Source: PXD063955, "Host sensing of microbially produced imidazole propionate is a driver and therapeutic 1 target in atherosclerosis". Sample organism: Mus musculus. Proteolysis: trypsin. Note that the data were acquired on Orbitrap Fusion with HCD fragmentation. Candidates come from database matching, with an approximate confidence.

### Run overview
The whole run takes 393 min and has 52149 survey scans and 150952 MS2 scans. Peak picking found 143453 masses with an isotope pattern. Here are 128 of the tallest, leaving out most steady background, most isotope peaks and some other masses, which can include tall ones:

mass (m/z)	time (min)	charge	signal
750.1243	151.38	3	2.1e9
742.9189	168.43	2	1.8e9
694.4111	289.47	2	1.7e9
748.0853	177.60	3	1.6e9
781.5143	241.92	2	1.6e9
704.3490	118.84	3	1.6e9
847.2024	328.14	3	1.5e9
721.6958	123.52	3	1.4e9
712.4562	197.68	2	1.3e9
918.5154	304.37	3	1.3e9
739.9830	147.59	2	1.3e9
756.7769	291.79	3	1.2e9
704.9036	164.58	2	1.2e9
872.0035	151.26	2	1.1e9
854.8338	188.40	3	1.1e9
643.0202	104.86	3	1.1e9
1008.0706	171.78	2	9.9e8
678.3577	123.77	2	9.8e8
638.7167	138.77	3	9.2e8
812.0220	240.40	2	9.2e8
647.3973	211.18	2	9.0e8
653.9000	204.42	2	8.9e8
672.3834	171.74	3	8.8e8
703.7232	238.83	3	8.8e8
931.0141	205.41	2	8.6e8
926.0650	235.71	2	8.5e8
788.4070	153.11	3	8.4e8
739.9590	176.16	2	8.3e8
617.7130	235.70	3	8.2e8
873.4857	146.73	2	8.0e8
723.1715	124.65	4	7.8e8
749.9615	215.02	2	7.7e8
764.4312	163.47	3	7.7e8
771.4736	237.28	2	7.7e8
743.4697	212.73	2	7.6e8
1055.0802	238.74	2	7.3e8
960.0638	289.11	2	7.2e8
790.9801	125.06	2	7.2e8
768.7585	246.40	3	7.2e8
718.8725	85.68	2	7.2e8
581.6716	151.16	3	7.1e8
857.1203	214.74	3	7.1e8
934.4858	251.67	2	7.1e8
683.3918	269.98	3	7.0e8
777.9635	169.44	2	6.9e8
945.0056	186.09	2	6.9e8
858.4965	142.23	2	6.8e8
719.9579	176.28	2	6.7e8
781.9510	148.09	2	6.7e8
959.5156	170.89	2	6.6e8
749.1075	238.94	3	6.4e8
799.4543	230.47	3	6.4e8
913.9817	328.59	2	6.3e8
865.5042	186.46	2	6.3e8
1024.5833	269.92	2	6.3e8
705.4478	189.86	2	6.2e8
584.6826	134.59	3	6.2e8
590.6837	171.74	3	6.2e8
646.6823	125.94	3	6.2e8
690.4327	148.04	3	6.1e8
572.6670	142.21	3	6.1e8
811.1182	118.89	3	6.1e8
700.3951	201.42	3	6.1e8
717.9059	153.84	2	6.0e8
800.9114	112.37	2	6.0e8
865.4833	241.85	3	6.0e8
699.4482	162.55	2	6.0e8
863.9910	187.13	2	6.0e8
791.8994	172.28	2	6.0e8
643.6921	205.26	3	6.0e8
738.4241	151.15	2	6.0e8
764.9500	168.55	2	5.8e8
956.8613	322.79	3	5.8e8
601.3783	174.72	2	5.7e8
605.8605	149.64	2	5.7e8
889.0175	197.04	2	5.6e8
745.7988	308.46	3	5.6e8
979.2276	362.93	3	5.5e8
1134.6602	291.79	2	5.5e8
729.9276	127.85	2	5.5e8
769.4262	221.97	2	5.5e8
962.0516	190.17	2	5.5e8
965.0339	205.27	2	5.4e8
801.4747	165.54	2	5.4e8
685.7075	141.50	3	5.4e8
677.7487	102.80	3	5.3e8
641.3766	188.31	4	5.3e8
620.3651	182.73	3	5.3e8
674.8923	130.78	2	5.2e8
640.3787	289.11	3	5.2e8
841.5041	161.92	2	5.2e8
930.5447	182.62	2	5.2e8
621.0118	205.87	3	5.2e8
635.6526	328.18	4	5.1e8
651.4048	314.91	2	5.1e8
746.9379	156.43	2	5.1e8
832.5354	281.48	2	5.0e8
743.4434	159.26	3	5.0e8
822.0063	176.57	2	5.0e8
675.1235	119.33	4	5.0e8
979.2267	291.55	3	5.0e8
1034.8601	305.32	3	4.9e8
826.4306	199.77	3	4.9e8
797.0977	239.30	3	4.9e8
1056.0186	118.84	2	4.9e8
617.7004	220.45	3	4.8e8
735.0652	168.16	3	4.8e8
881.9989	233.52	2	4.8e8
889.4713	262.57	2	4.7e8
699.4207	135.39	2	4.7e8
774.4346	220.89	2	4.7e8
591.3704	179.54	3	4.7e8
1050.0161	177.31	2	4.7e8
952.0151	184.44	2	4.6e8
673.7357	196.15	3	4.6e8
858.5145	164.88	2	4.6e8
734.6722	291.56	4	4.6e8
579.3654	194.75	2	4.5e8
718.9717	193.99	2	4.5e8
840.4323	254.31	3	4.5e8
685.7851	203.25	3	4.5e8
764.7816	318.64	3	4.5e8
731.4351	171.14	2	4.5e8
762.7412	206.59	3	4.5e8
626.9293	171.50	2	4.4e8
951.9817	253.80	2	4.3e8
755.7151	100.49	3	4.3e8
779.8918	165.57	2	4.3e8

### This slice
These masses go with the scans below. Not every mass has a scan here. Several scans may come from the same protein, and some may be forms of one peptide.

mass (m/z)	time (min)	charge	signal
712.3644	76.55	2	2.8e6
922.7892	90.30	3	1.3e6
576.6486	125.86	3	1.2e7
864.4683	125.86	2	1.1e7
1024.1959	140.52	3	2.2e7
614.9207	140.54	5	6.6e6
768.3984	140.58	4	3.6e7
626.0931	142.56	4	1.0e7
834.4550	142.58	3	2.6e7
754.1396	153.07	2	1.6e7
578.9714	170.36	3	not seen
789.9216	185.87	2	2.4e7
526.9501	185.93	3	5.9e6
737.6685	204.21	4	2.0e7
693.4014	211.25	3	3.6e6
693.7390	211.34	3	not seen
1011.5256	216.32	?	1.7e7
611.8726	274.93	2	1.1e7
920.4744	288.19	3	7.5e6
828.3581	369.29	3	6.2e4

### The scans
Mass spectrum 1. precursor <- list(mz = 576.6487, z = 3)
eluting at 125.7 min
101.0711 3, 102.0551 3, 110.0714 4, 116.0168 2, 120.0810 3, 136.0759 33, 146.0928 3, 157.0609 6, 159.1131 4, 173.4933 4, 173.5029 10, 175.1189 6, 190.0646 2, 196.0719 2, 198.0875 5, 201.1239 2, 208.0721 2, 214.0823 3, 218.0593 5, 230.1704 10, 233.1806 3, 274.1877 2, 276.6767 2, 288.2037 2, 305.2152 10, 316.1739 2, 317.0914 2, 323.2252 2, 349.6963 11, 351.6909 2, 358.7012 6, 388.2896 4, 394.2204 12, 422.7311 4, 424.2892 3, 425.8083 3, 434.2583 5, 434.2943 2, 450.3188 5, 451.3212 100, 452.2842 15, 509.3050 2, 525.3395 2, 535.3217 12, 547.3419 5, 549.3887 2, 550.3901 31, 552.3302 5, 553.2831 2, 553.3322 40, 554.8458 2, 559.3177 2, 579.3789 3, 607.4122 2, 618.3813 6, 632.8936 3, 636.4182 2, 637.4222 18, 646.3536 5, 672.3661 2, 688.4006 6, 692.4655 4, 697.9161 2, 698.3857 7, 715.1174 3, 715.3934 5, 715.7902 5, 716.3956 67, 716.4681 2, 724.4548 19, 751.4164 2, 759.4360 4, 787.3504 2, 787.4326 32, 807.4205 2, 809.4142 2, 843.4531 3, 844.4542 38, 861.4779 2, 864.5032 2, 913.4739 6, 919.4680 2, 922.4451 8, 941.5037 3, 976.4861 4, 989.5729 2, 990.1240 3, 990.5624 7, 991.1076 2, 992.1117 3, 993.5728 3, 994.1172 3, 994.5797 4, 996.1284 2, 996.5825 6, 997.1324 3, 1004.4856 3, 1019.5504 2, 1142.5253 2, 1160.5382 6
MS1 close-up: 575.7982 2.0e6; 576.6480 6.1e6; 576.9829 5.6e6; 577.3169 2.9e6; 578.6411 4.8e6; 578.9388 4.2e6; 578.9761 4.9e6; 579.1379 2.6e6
Interpretation: (tmtpro)-FTYAGC(cam)SSVK(tmtpro)
Assignment confidence: 0.99
Alternative assignments: nothing close
Protein: CCN family member 1 (Ccn1, P18406)
Labelled peaks: [(120.0810, "immonium F"), (136.0759, "immonium Y"), (190.0646, "int(GC(cam)-CO)"), (218.0593, "int(GC(cam))"), (305.2152, "whole tag"), (424.2892, "a1+"), (434.2943, "y1-NH3+"), (451.3212, "y1+"), (452.2842, "b1+"), (525.3395, "a2+"), (535.3217, "b2-H2O+"), (550.3901, "y2+"), (553.3322, "b2+"), (637.4222, "y3+"), (688.4006, "a3+"), (698.3857, "b3-H2O+"), (716.3956, "b3+"), (724.4548, "y4+"), (759.4360, "a4+"), (787.4326, "b4+"), (844.4542, "b5+"), (941.5037, "y6+"), (976.4861, "a6+"), (1004.4856, "b6+"), (1160.5382, "b8-H2O+")]

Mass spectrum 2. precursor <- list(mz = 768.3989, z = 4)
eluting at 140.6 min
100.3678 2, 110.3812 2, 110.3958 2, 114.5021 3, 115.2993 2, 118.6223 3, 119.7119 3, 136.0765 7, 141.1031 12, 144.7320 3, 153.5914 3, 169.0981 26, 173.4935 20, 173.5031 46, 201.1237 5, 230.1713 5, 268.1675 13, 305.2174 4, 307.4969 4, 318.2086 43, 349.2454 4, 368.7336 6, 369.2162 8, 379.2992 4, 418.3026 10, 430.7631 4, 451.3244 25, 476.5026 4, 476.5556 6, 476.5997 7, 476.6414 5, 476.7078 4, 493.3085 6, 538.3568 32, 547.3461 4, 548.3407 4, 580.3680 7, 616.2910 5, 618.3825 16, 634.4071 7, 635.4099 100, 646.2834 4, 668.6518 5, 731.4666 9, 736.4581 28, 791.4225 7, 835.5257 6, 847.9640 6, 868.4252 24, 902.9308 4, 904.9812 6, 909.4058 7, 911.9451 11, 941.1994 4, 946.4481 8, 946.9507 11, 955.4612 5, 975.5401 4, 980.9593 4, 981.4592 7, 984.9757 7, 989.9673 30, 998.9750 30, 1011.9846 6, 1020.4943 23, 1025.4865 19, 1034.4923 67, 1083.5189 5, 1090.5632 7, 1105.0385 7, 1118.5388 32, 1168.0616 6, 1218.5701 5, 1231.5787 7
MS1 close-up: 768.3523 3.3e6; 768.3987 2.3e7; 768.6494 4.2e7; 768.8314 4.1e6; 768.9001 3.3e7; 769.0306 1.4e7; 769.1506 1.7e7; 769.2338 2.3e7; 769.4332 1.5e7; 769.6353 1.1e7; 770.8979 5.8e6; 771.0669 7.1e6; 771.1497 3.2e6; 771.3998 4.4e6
Interpretation: (tmtpro)-LEAIEDDSGRETDSSSAPAVTPSK(tmtpro)
Assignment confidence: 0.99
Alternative assignments: nothing close
Protein: Ubiquitin carboxyl-terminal hydrolase 14 (Usp14, Q9JMA1)
Labelled peaks: [(141.1031, "int(AP-CO)"), (169.0981, "int(AP)"), (201.1237, "int(VT)"), (268.1675, "int(PAV)"), (305.2174, "whole tag"), (318.2086, "y3++"), (368.7336, "y4++"), (369.2162, "int(PAVT)"), (418.3026, "b1+"), (451.3244, "y1+"), (493.3085, "y7-H2O++"), (538.3568, "y2+"), (547.3461, "b2+"), (618.3825, "b3+"), (635.4099, "y3+"), (731.4666, "b4+"), (736.4581, "y4+"), (835.5257, "y5+"), (868.4252, "b13++"), (902.9308, "b14-H2O++"), (911.9451, "b14++"), (946.4481, "b15-H2O++"), (946.9507, "b15-NH3++"), (955.4612, "b15++"), (975.5401, "b6+"), (989.9673, "b16-H2O++"), (998.9750, "b16++"), (1025.4865, "b17-H2O++"), (1034.4923, "b17++"), (1090.5632, "b7+"), (1118.5388, "b19++")]

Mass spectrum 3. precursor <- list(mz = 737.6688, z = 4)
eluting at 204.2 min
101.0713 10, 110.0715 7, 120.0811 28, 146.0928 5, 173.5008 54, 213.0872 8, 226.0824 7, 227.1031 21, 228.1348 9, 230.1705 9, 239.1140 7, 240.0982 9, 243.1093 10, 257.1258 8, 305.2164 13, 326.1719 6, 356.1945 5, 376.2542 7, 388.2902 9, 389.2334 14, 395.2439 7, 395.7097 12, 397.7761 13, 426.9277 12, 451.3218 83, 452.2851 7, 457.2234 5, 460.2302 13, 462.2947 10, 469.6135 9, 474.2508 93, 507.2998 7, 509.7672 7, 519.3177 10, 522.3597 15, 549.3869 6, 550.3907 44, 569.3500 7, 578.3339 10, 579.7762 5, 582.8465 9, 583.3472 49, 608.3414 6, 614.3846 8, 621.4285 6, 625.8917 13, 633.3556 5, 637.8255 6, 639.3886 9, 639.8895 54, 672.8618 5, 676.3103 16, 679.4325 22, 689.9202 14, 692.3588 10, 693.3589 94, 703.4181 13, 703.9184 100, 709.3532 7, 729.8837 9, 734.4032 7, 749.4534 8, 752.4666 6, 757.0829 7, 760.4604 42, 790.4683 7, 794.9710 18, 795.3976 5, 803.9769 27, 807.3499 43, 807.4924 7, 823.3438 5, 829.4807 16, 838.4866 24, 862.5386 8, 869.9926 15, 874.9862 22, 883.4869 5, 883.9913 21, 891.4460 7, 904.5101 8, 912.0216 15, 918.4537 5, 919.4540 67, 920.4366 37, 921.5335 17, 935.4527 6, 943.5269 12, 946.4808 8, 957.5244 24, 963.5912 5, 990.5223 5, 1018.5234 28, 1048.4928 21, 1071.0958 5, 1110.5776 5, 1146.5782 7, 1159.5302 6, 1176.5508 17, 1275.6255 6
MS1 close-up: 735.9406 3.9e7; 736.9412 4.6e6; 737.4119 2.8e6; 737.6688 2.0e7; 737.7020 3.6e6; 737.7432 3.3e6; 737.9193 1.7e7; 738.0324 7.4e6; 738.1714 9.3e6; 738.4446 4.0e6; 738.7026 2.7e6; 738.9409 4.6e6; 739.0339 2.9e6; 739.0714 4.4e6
Interpretation: (tmtpro)-GK(tmtpro)ENQLQLSC(cam)FINQEVK(tmtpro)
Assignment confidence: 0.99
Alternative assignments: nothing close
Protein: Ubiquitin carboxyl-terminal hydrolase 14 (Usp14, Q9JMA1)
Labelled peaks: [(101.0713, "immonium Q"), (120.0811, "immonium F"), (305.2164, "whole tag"), (356.1945, "int(NQL)"), (395.2439, "y4-H2O++"), (397.7761, "b2++"), (451.3218, "y1+"), (462.2947, "b3++"), (519.3177, "b4++"), (550.3907, "y2+"), (583.3472, "b5++"), (639.8895, "b6++"), (679.4325, "y3+"), (703.9184, "b7++"), (760.4604, "b8++"), (790.4683, "y4-NH3+"), (794.9710, "b9-H2O++"), (803.9769, "b9++"), (807.4924, "y4+"), (874.9862, "b10-H2O++"), (883.4869, "y12-NH3++"), (883.9913, "b10++"), (904.5101, "y5-NH3+"), (921.5335, "y5+"), (957.5244, "b11++"), (1071.0958, "b13++")]

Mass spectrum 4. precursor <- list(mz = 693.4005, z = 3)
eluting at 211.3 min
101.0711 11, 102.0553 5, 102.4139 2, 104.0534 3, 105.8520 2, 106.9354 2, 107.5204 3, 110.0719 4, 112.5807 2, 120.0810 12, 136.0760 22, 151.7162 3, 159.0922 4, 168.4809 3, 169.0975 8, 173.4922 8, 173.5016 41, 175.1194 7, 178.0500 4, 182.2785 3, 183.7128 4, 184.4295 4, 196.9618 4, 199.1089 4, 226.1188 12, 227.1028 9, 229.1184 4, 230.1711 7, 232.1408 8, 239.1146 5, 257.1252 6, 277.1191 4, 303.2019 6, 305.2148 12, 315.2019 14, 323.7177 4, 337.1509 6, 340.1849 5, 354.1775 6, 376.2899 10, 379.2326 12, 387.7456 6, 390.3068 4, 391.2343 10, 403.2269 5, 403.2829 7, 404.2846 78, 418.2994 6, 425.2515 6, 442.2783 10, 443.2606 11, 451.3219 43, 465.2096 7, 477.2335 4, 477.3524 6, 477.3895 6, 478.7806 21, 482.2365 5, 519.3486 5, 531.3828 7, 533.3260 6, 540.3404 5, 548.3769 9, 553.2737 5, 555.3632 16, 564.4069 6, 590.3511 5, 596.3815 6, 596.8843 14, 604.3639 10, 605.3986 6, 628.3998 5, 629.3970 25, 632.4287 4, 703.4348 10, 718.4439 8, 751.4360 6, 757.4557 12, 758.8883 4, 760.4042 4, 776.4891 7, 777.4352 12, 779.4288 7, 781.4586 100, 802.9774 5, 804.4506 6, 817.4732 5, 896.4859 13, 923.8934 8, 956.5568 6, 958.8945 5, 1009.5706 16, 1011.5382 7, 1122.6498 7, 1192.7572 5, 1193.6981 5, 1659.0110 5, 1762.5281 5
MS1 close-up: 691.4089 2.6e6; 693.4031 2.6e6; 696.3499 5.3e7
Interpretation: (tmtpro)-VPQQQAILDPELPAVR
Assignment confidence: 0.99
Alternative assignments: nothing close
Protein: Cyclic GMP-AMP synthase (Cgas, Q8C6L5)
Labelled peaks: [(101.0711, "immonium Q"), (102.0553, "immonium E"), (175.1194, "y1+"), (305.2148, "whole tag"), (340.1849, "int(PEL)"), (354.1775, "int(PQQ)"), (376.2899, "a1+"), (391.2343, "y7++"), (404.2846, "b1+"), (425.2515, "y4-NH3+"), (442.2783, "y4+"), (482.2365, "int(PQQQ)"), (553.2737, "int(PQQQA)"), (555.3632, "y5+"), (629.3970, "b3+"), (757.4557, "b4+"), (781.4586, "y7+"), (896.4859, "y8+"), (956.5568, "b6+"), (1009.5706, "y9+"), (1122.6498, "y10+"), (1193.6981, "y11+")]

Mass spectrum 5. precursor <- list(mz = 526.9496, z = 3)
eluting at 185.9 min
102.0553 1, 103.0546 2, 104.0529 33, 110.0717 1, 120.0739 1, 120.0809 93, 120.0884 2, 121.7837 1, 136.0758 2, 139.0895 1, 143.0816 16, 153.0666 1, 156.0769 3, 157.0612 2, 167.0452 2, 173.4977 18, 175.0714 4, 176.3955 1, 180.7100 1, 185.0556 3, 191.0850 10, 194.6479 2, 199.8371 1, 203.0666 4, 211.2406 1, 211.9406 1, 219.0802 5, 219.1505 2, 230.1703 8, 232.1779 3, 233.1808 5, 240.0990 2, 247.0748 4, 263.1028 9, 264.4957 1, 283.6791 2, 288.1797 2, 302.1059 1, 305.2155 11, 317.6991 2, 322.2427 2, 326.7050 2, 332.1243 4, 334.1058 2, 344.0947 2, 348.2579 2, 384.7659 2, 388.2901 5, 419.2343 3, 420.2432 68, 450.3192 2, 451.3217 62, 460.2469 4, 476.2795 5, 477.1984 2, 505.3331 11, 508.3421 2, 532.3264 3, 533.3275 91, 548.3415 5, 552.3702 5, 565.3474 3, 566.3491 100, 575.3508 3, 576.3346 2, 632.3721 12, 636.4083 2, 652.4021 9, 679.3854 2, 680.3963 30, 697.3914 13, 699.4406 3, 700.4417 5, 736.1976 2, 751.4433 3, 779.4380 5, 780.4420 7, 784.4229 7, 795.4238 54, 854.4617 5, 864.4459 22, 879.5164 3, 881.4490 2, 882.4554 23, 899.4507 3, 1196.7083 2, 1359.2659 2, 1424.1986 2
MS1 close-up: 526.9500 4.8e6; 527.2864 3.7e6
Interpretation: (tmtpro)-DLFDSMDK(tmtpro)
Assignment confidence: 0.99
Alternative assignments: nothing close
Protein: Ubiquitin carboxyl-terminal hydrolase 14 (Usp14, Q9JMA1)
Labelled peaks: [(104.0529, "immonium M"), (120.0809, "immonium F"), (175.0714, "int(DS-CO)"), (185.0556, "int(DS-H2O)"), (191.0850, "int(SM-CO)"), (203.0666, "int(DS)"), (219.0802, "int(SM)"), (247.0748, "int(MD)"), (263.1028, "int(FD)"), (283.6791, "y2++"), (305.2155, "whole tag"), (334.1058, "int(DSM)"), (420.2432, "b1+"), (451.3217, "y1+"), (505.3331, "a2+"), (533.3275, "b2+"), (548.3415, "y2-H2O+"), (566.3491, "y2+"), (652.4021, "a3+"), (679.3854, "y3-H2O+"), (680.3963, "b3+"), (697.3914, "y3+"), (784.4229, "y4+"), (795.4238, "b4+"), (854.4617, "a5+"), (864.4459, "b5-H2O+"), (882.4554, "b5+"), (899.4507, "y5+")]
Likely also present: (tmtpro)-GNVGFVFTK(tmtpro) [z=3] - b2+ 476.2795, y2+ 552.3702, b3+ 575.3508, b4+ 632.3721, y3+ 699.4406, b5+ 779.4380

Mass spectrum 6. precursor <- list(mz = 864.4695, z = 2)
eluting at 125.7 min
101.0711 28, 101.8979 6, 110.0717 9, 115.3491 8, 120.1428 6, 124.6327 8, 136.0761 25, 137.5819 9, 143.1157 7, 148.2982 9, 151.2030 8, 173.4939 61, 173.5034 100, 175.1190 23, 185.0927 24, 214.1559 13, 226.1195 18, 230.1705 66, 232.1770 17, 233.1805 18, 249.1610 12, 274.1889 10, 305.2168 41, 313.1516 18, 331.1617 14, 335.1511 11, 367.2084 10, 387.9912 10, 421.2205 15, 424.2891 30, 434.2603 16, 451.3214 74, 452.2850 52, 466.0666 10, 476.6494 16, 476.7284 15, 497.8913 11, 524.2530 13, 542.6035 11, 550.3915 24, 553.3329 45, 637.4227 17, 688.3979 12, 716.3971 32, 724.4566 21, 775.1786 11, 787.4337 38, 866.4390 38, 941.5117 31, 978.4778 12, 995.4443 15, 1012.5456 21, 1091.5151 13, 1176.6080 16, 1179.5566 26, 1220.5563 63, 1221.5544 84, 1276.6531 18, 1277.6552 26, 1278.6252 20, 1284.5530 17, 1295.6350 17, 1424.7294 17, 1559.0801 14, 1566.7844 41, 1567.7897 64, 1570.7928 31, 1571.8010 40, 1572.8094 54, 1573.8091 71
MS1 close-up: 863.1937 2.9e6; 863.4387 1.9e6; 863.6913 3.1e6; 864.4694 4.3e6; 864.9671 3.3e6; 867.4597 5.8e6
Same neutral mass as scan 1, in a different charge state and at about the same time. The peaks in common include scan 1's b2+, b3+, b4+, y1+, y2+, y3+, y4+ and y6+.
Interpretation: (tmtpro)-FTYAGC(cam)SSVK(tmtpro)
Assignment confidence: 0.99
Alternative assignments: nothing close
Protein: CCN family member 1 (Ccn1, P18406)
Labelled peaks: [(136.0761, "immonium Y"), (305.2168, "whole tag"), (424.2891, "a1+"), (451.3214, "y1+"), (452.2850, "b1+"), (550.3915, "y2+"), (553.3329, "b2+"), (637.4227, "y3+"), (688.3979, "a3+"), (716.3971, "b3+"), (724.4566, "y4+"), (787.4337, "b4+"), (941.5117, "y6+"), (1012.5456, "y7+"), (1091.5151, "b7+"), (1276.6531, "y9+"), (1277.6552, "y9+ M+1")]

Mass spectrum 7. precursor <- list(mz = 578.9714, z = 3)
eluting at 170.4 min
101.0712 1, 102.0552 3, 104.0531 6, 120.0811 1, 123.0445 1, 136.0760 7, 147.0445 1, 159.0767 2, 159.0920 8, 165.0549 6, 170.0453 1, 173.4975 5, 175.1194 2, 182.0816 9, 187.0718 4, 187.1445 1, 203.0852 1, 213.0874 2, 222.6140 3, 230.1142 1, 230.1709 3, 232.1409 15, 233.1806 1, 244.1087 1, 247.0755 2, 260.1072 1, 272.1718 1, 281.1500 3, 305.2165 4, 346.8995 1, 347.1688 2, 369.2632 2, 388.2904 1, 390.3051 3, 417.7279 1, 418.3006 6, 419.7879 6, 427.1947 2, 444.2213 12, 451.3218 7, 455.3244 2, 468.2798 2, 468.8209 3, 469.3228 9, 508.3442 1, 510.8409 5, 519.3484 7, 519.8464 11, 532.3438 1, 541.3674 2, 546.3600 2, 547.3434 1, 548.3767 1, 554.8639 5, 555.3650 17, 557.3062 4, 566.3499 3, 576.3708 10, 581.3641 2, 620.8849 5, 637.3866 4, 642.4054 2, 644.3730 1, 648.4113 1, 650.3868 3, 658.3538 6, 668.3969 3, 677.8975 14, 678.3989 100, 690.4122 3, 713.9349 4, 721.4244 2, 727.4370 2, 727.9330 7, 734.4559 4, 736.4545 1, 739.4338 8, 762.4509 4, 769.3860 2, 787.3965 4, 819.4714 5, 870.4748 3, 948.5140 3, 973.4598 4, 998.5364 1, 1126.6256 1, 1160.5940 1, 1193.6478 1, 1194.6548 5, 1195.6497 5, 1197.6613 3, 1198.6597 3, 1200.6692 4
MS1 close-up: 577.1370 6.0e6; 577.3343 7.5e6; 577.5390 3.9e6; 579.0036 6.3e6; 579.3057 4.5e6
Interpretation: (tmtpro)-ITGWGEETLPDGR
Assignment confidence: 0.99
Alternative assignments: nothing close
Protein: Tubulointerstitial nephritis antigen-like (Tinagl1, Q99JR5)
Labelled peaks: [(102.0552, "immonium E"), (159.0920, "immonium W"), (175.1194, "y1+"), (222.6140, "y4++"), (232.1409, "y2+"), (305.2165, "whole tag"), (347.1688, "y3+"), (390.3051, "a1+"), (418.3006, "b1+"), (427.1947, "y4-NH3+"), (444.2213, "y4+"), (519.3484, "b2+"), (548.3767, "a3+"), (557.3062, "y5+"), (576.3708, "b3+"), (658.3538, "y6+"), (734.4559, "a4+"), (762.4509, "b4+"), (769.3860, "y7-H2O+"), (787.3965, "y7+"), (819.4714, "b5+"), (948.5140, "b6+"), (973.4598, "y9+"), (1160.5940, "b8-H2O+")]

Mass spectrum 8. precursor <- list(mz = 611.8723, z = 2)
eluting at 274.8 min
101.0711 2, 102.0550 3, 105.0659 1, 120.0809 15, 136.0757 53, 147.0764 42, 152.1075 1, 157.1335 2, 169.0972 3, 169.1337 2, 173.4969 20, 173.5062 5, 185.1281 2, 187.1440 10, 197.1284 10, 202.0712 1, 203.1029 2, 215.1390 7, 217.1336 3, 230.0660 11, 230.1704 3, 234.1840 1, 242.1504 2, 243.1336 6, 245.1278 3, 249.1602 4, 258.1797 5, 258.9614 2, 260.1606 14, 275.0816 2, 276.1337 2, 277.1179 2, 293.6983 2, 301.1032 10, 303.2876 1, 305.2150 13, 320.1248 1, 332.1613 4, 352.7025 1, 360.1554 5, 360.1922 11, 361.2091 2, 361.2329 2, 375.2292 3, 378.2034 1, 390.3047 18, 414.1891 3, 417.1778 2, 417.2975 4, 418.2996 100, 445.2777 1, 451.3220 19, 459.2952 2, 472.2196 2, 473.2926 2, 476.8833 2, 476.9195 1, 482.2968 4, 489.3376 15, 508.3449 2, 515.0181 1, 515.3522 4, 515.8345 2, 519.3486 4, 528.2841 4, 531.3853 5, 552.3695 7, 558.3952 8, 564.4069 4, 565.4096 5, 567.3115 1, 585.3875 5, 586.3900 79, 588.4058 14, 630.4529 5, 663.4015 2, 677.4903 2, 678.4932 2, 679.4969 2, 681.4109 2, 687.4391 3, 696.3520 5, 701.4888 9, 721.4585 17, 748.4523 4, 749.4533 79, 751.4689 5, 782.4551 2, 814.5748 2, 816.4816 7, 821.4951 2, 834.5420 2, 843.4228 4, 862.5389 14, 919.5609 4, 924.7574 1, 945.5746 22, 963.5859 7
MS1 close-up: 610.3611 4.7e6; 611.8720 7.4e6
Interpretation: (tmtpro)-LPAYLTIQ
Assignment confidence: 0.99
Alternative assignments: nothing close
Protein: Ubiquitin carboxyl-terminal hydrolase 14 (Usp14, Q9JMA1)
Labelled peaks: [(101.0711, "immonium Q"), (136.0757, "immonium Y"), (147.0764, "y1+"), (169.0972, "int(PA)"), (187.1440, "int(LT-CO)"), (197.1284, "int(LT-H2O)"), (215.1390, "int(LT)"), (242.1504, "y2-H2O+"), (243.1336, "y2-NH3+"), (260.1606, "y2+"), (305.2150, "whole tag"), (332.1613, "int(PAY)"), (360.1922, "int(YLT-H2O)"), (361.2091, "y3+"), (378.2034, "int(YLT)"), (390.3047, "a1+"), (418.2996, "b1+"), (515.3522, "b2+"), (558.3952, "a3+"), (586.3900, "b3+"), (721.4585, "a4+"), (749.4533, "b4+"), (834.5420, "a5+"), (862.5389, "b5+"), (945.5746, "b6-H2O+"), (963.5859, "b6+")]

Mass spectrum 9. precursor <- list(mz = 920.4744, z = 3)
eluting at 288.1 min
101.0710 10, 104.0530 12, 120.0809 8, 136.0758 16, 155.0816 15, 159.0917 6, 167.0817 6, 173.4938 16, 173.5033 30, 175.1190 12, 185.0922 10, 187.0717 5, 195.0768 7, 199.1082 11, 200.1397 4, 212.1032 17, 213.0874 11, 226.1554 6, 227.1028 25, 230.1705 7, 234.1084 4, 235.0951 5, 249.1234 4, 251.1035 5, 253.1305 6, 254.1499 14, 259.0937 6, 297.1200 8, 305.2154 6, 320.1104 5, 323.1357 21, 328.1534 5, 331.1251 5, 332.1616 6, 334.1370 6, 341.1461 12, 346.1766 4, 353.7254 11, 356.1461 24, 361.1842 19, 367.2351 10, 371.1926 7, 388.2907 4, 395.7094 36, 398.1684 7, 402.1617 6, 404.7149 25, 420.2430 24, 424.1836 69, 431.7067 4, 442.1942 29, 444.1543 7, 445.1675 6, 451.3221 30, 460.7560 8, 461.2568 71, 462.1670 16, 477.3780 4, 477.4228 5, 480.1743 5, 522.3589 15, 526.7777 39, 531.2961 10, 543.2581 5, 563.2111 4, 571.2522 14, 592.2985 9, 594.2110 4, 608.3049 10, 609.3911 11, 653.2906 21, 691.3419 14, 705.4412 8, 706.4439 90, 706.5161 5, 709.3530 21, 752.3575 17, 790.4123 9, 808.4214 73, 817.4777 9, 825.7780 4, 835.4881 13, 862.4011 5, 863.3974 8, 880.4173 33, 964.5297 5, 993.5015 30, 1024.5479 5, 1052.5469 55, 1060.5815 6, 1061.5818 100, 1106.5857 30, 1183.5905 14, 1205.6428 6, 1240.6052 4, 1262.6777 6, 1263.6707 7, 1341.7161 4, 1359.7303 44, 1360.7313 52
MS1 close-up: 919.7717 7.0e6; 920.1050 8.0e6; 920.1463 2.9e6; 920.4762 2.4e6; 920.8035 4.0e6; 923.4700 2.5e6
Interpretation: (tmtpro)-N(deam)GMTVLMMGSADALPEEPSAK(tmtpro) isolated at M+1
Assignment confidence: 0.90
Alternative assignments: nothing close
Protein: Ubiquitin carboxyl-terminal hydrolase 14 (Usp14, Q9JMA1)
Labelled peaks: [(104.0530, "immonium M"), (305.2154, "whole tag"), (320.1104, "int(MMG)"), (331.1251, "int(GSAD)"), (353.7254, "y4++"), (356.1461, "int(PEE)"), (371.1926, "int(ADAL)"), (420.2430, "b1+"), (451.3221, "y1+"), (522.3589, "y2+"), (531.2961, "y7++"), (608.3049, "b3+"), (609.3911, "y3+"), (691.3419, "b4-H2O+"), (706.4439, "y4+"), (709.3530, "b4+"), (790.4123, "b5-H2O+"), (808.4214, "b5+"), (817.4777, "y5-H2O+"), (835.4881, "y5+"), (964.5297, "y6+"), (1024.5479, "a7+"), (1052.5469, "b7+"), (1061.5818, "y7+"), (1183.5905, "b8+"), (1240.6052, "b9+"), (1360.7313, "y10+")]

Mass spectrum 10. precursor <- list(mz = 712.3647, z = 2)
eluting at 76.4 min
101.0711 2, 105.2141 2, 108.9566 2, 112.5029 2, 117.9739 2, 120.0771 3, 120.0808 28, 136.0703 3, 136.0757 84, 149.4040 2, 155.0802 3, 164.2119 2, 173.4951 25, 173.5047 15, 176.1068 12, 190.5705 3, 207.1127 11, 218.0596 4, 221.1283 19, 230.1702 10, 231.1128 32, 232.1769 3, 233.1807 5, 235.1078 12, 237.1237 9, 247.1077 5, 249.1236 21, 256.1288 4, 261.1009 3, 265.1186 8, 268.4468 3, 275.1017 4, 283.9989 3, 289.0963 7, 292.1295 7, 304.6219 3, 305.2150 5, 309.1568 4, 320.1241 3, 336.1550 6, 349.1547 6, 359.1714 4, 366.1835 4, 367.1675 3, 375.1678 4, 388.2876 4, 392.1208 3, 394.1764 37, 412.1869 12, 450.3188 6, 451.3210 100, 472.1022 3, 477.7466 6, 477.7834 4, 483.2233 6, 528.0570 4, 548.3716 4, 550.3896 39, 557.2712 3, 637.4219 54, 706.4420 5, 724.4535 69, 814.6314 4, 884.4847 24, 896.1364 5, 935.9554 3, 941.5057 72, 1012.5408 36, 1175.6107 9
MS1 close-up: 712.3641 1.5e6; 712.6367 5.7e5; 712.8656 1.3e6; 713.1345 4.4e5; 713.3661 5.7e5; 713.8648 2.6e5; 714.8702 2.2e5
Compared with scan 1, the neutral mass is about 304.21 Da lighter. Shared peaks include scan 1's y1+, y2+, y3+, y4+ and y6+. Moved by the same mass: scan 1's b2+ to 249.1236, b3+ to 412.1869, b4+ to 483.2233.
Interpretation: FTYAGC(cam)SSVK(tmtpro)
Assignment confidence: 0.99
Alternative assignments: nothing close
Protein: CCN family member 1 (Ccn1, P18406)
Labelled peaks: [(120.0808, "immonium F"), (136.0757, "immonium Y"), (207.1127, "int(YA-CO)"), (218.0596, "int(GC(cam))"), (221.1283, "a2+"), (231.1128, "b2-H2O+"), (235.1078, "int(YA)"), (237.1237, "int(TY-CO)"), (247.1077, "int(TY-H2O)"), (249.1236, "b2+"), (265.1186, "int(TY)"), (289.0963, "int(AGC(cam))"), (292.1295, "int(YAG)"), (305.2150, "whole tag"), (336.1550, "int(TYA)"), (392.1208, "int(GC(cam)SS)"), (394.1764, "b3-H2O+"), (412.1869, "b3+"), (451.3210, "y1+"), (483.2233, "b4+"), (550.3896, "y2+"), (637.4219, "y3+"), (706.4420, "y4-H2O+"), (724.4535, "y4+"), (884.4847, "y5+"), (941.5057, "y6+"), (1012.5408, "y7+"), (1175.6107, "y8+")]

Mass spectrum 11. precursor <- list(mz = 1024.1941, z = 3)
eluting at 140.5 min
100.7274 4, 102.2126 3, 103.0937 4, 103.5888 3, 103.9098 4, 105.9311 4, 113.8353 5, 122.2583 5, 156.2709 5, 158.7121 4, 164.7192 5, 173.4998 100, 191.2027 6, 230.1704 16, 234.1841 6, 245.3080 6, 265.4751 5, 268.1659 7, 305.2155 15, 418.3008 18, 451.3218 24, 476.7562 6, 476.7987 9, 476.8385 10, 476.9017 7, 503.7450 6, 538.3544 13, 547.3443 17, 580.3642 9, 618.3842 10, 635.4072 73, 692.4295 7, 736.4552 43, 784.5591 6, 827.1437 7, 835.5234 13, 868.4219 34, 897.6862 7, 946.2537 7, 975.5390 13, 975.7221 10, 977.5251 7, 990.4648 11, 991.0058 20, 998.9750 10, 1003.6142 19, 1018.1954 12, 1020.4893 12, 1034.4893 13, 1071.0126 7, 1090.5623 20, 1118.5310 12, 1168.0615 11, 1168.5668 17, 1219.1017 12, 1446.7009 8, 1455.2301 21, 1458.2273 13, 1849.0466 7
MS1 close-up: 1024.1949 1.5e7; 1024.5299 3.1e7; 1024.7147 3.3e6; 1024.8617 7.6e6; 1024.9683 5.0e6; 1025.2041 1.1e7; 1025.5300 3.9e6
The same neutral mass as scan 2, at another charge and at about the same time. Recurring here: scan 2's b16++, b17++, b19++, y1+, y2+, y3+, y4+ and y5+.
Interpretation: (tmtpro)-LEAIEDDSGRETDSSSAPAVTPSK(tmtpro)
Assignment confidence: 0.99
Alternative assignments: nothing close
Protein: Ubiquitin carboxyl-terminal hydrolase 14 (Usp14, Q9JMA1)
Labelled peaks: [(268.1659, "int(PAV)"), (305.2155, "whole tag"), (418.3008, "b1+"), (451.3218, "y1+"), (538.3544, "y2+"), (547.3443, "b2+"), (618.3842, "b3+"), (635.4072, "y3+"), (736.4552, "y4+"), (835.5234, "y5+"), (868.4219, "b13++"), (975.5390, "b6+"), (990.4648, "b16-NH3++"), (998.9750, "b16++"), (1003.6142, "y7+"), (1018.1954, "parent-H2O+++"), (1034.4893, "b17++"), (1090.5623, "b7+"), (1118.5310, "b19++"), (1168.0615, "b20++"), (1168.5668, "b20++ M+1")]

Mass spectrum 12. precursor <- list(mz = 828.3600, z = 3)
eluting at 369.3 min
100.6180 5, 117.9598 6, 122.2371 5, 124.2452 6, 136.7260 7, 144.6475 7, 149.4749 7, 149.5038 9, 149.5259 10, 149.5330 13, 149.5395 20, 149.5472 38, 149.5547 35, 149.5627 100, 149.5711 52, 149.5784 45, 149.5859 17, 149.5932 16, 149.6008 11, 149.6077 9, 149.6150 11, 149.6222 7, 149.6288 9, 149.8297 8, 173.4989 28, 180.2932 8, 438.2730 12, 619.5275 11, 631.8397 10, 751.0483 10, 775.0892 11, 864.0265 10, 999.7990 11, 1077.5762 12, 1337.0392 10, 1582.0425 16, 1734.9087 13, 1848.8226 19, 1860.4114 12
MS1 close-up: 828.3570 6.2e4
Interpretation: no reliable match

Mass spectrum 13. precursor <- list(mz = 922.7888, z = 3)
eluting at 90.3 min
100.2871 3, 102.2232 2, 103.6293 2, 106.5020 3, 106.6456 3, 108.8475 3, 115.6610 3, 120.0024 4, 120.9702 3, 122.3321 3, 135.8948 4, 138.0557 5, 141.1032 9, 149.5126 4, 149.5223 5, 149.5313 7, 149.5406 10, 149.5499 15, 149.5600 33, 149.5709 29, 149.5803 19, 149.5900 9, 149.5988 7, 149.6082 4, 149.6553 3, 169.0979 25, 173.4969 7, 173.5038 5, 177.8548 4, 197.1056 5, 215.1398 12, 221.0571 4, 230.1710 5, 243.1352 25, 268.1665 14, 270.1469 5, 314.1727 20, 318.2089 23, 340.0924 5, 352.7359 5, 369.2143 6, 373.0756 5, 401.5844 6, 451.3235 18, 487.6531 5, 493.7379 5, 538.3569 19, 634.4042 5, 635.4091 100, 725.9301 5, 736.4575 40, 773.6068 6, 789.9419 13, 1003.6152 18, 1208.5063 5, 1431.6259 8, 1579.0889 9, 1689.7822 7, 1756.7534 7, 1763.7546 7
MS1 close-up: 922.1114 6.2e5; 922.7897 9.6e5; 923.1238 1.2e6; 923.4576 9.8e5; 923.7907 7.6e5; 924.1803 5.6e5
Against scan 11, the neutral mass is about 304.22 Da lighter. The peaks in common include that scan's y1+, y2+, y3+, y4+ and y7+. Moved by the same mass: scan 11's b2+ to 243.1352, b3+ to 314.1727.
Interpretation: LEAIEDDSGRETDSSSAPAVTPSK(tmtpro)
Assignment confidence: 0.90
Alternative assignments: nothing close
Protein: Ubiquitin carboxyl-terminal hydrolase 14 (Usp14, Q9JMA1)
Labelled peaks: [(141.1032, "int(AP-CO)"), (169.0979, "int(AP)"), (215.1398, "a2+"), (243.1352, "b2+"), (268.1665, "int(PAV)"), (314.1727, "b3+"), (318.2089, "y3++"), (369.2143, "int(PAVT)"), (451.3235, "y1+"), (538.3569, "y2+"), (635.4091, "y3+"), (736.4575, "y4+"), (1003.6152, "y7+"), (1431.6259, "b13+"), (1763.7546, "b17+")]

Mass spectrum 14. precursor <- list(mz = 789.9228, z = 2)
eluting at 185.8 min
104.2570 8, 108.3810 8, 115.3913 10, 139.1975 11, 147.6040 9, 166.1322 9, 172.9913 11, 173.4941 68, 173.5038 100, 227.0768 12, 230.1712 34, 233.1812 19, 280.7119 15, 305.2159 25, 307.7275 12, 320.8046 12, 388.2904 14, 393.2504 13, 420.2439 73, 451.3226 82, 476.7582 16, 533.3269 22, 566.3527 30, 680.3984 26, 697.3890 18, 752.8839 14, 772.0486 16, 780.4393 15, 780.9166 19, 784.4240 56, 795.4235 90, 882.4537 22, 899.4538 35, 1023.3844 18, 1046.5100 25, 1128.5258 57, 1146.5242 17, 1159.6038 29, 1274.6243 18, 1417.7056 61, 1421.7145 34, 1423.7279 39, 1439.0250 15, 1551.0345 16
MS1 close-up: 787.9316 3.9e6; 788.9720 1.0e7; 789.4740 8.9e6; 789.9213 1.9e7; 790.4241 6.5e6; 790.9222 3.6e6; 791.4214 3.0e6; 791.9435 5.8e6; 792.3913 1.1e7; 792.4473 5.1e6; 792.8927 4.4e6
Same neutral mass as scan 5, at another charge and at about the same time. Recurring here: that scan's b3+, b4+, b5+, y1+, y2+, y3+, y4+ and y5+.
Interpretation: (tmtpro)-DLFDSMDK(tmtpro)
Assignment confidence: 0.99
Alternative assignments: nothing close
Protein: Ubiquitin carboxyl-terminal hydrolase 14 (Usp14, Q9JMA1)
Labelled peaks: [(305.2159, "whole tag"), (420.2439, "b1+"), (451.3226, "y1+"), (533.3269, "b2+"), (566.3527, "y2+"), (680.3984, "b3+"), (697.3890, "y3+"), (780.9166, "parent-H2O++"), (784.4240, "y4+"), (795.4235, "b4+"), (882.4537, "b5+"), (899.4538, "y5+"), (1046.5100, "y6+"), (1128.5258, "b7+"), (1159.6038, "y7+")]

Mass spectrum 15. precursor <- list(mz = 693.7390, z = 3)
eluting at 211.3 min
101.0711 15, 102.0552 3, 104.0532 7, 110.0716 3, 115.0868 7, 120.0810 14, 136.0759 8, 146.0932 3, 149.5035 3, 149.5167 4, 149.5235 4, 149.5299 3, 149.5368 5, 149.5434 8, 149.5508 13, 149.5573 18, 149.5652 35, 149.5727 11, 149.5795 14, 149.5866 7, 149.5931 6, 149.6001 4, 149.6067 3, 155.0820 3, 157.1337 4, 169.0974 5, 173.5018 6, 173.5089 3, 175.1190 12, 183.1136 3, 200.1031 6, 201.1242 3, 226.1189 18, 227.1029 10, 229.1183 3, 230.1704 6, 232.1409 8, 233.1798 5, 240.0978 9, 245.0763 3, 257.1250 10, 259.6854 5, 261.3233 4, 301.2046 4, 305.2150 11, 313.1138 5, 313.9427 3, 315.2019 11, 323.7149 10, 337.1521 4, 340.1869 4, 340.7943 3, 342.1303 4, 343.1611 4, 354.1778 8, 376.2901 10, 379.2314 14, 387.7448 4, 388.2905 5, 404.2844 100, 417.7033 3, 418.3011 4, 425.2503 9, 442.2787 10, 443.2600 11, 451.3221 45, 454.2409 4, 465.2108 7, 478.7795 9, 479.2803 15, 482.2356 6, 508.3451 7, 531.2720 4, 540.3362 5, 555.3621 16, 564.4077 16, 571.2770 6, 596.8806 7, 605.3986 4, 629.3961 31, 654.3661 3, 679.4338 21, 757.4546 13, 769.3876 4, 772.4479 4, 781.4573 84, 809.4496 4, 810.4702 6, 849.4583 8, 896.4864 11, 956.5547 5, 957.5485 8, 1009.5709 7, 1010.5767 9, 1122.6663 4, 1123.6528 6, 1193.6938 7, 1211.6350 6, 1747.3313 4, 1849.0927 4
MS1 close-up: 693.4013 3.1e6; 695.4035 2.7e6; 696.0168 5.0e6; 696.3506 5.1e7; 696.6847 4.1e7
Interpretation: (tmtpro)-VPQQQAILDPELPAVR isolated at M+1
Assignment confidence: 0.99
Alternative assignments: nothing close
Protein: Cyclic GMP-AMP synthase (Cgas, Q8C6L5)
Labelled peaks: [(101.0711, "immonium Q"), (102.0552, "immonium E"), (175.1190, "y1+"), (305.2150, "whole tag"), (340.1869, "int(PEL)"), (342.1303, "int(DPE)"), (354.1778, "int(PQQ)"), (376.2901, "a1+"), (404.2844, "b1+"), (425.2503, "y4-NH3+"), (442.2787, "y4+"), (482.2356, "int(PQQQ)"), (555.3621, "y5+"), (629.3961, "b3+"), (757.4546, "b4+"), (781.4573, "y7+"), (896.4864, "y8+"), (956.5547, "b6+"), (1009.5709, "y9+"), (1010.5767, "y9+ M+1"), (1193.6938, "y11+")]

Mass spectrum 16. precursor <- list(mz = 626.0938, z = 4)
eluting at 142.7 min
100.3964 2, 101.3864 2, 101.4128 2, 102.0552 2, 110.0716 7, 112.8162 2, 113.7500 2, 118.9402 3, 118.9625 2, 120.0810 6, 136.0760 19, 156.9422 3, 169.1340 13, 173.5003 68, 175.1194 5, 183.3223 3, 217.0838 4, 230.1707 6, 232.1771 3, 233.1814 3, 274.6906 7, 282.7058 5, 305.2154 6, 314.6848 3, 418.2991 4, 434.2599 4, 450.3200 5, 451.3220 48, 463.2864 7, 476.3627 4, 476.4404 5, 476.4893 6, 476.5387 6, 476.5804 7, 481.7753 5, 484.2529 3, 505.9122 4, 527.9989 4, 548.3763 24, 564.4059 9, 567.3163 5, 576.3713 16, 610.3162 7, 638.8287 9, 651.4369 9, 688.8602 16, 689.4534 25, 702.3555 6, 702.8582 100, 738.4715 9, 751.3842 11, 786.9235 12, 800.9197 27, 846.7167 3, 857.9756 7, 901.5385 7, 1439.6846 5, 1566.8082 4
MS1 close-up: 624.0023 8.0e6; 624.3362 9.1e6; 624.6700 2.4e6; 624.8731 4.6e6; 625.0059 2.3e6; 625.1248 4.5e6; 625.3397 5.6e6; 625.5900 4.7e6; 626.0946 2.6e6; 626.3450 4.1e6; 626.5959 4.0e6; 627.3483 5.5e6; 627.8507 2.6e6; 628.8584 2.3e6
Interpretation: (tmtpro)-IC(cam)EVRPC(cam)GQPVYSSLK(tmtpro)
Assignment confidence: 0.99
Alternative assignments: nothing close
Protein: CCN family member 1 (Ccn1, P18406)
Labelled peaks: [(102.0552, "immonium E"), (136.0760, "immonium Y"), (282.7058, "y2++"), (305.2154, "whole tag"), (418.2991, "b1+"), (451.3220, "y1+"), (481.7753, "b5++"), (564.4059, "y2+"), (610.3162, "b7++"), (638.8287, "b8++"), (651.4369, "y3+"), (702.8582, "b9++"), (738.4715, "y4+"), (751.3842, "b10++"), (800.9197, "b11++"), (901.5385, "y5+")]

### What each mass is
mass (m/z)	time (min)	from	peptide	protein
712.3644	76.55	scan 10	FTYAGC(cam)SSVK(tmtpro)	Ccn1
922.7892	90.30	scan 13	LEAIEDDSGRETDSSSAPAVTPSK(tmtpro)	Usp14
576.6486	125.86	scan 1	(tmtpro)-FTYAGC(cam)SSVK(tmtpro)	Ccn1
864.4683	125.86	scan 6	(tmtpro)-FTYAGC(cam)SSVK(tmtpro)	Ccn1
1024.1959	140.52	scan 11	(tmtpro)-LEAIEDDSGRETDSSSAPAVTPSK(tmtpro)	Usp14
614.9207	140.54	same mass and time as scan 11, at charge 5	(tmtpro)-LEAIEDDSGRETDSSSAPAVTPSK(tmtpro)	Usp14
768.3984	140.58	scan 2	(tmtpro)-LEAIEDDSGRETDSSSAPAVTPSK(tmtpro)	Usp14
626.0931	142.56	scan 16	(tmtpro)-IC(cam)EVRPC(cam)GQPVYSSLK(tmtpro)	Ccn1
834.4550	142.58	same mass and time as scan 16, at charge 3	(tmtpro)-IC(cam)EVRPC(cam)GQPVYSSLK(tmtpro)	Ccn1
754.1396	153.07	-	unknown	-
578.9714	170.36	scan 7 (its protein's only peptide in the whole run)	(tmtpro)-ITGWGEETLPDGR	Tinagl1 (rests on one peptide)
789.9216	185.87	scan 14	(tmtpro)-DLFDSMDK(tmtpro)	Usp14
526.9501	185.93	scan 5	(tmtpro)-DLFDSMDK(tmtpro)	Usp14
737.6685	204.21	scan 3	(tmtpro)-GK(tmtpro)ENQLQLSC(cam)FINQEVK(tmtpro)	Usp14
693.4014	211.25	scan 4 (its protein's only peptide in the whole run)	(tmtpro)-VPQQQAILDPELPAVR	Cgas (rests on one peptide)
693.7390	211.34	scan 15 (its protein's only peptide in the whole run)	(tmtpro)-VPQQQAILDPELPAVR isolated at M+1	Cgas (rests on one peptide)
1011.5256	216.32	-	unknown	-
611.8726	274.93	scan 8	(tmtpro)-LPAYLTIQ	Usp14
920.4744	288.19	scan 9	(tmtpro)-N(deam)GMTVLMMGSADALPEEPSAK(tmtpro) isolated at M+1	Usp14
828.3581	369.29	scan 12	unknown	-

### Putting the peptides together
- Scans 1, 6, 10 and 16: 2 peptides of CCN family member 1 (Ccn1, P18406). These scans cover residues 264-279 and 296-305 of its 379 residues.
- Scans 2, 3, 5, 8, 9, 11, 13 and 14: 5 peptides of Ubiquitin carboxyl-terminal hydrolase 14 (Usp14, Q9JMA1). These scans cover residues 65-85, 158-165, 215-238, 268-284 and 320-327 of its 493 residues.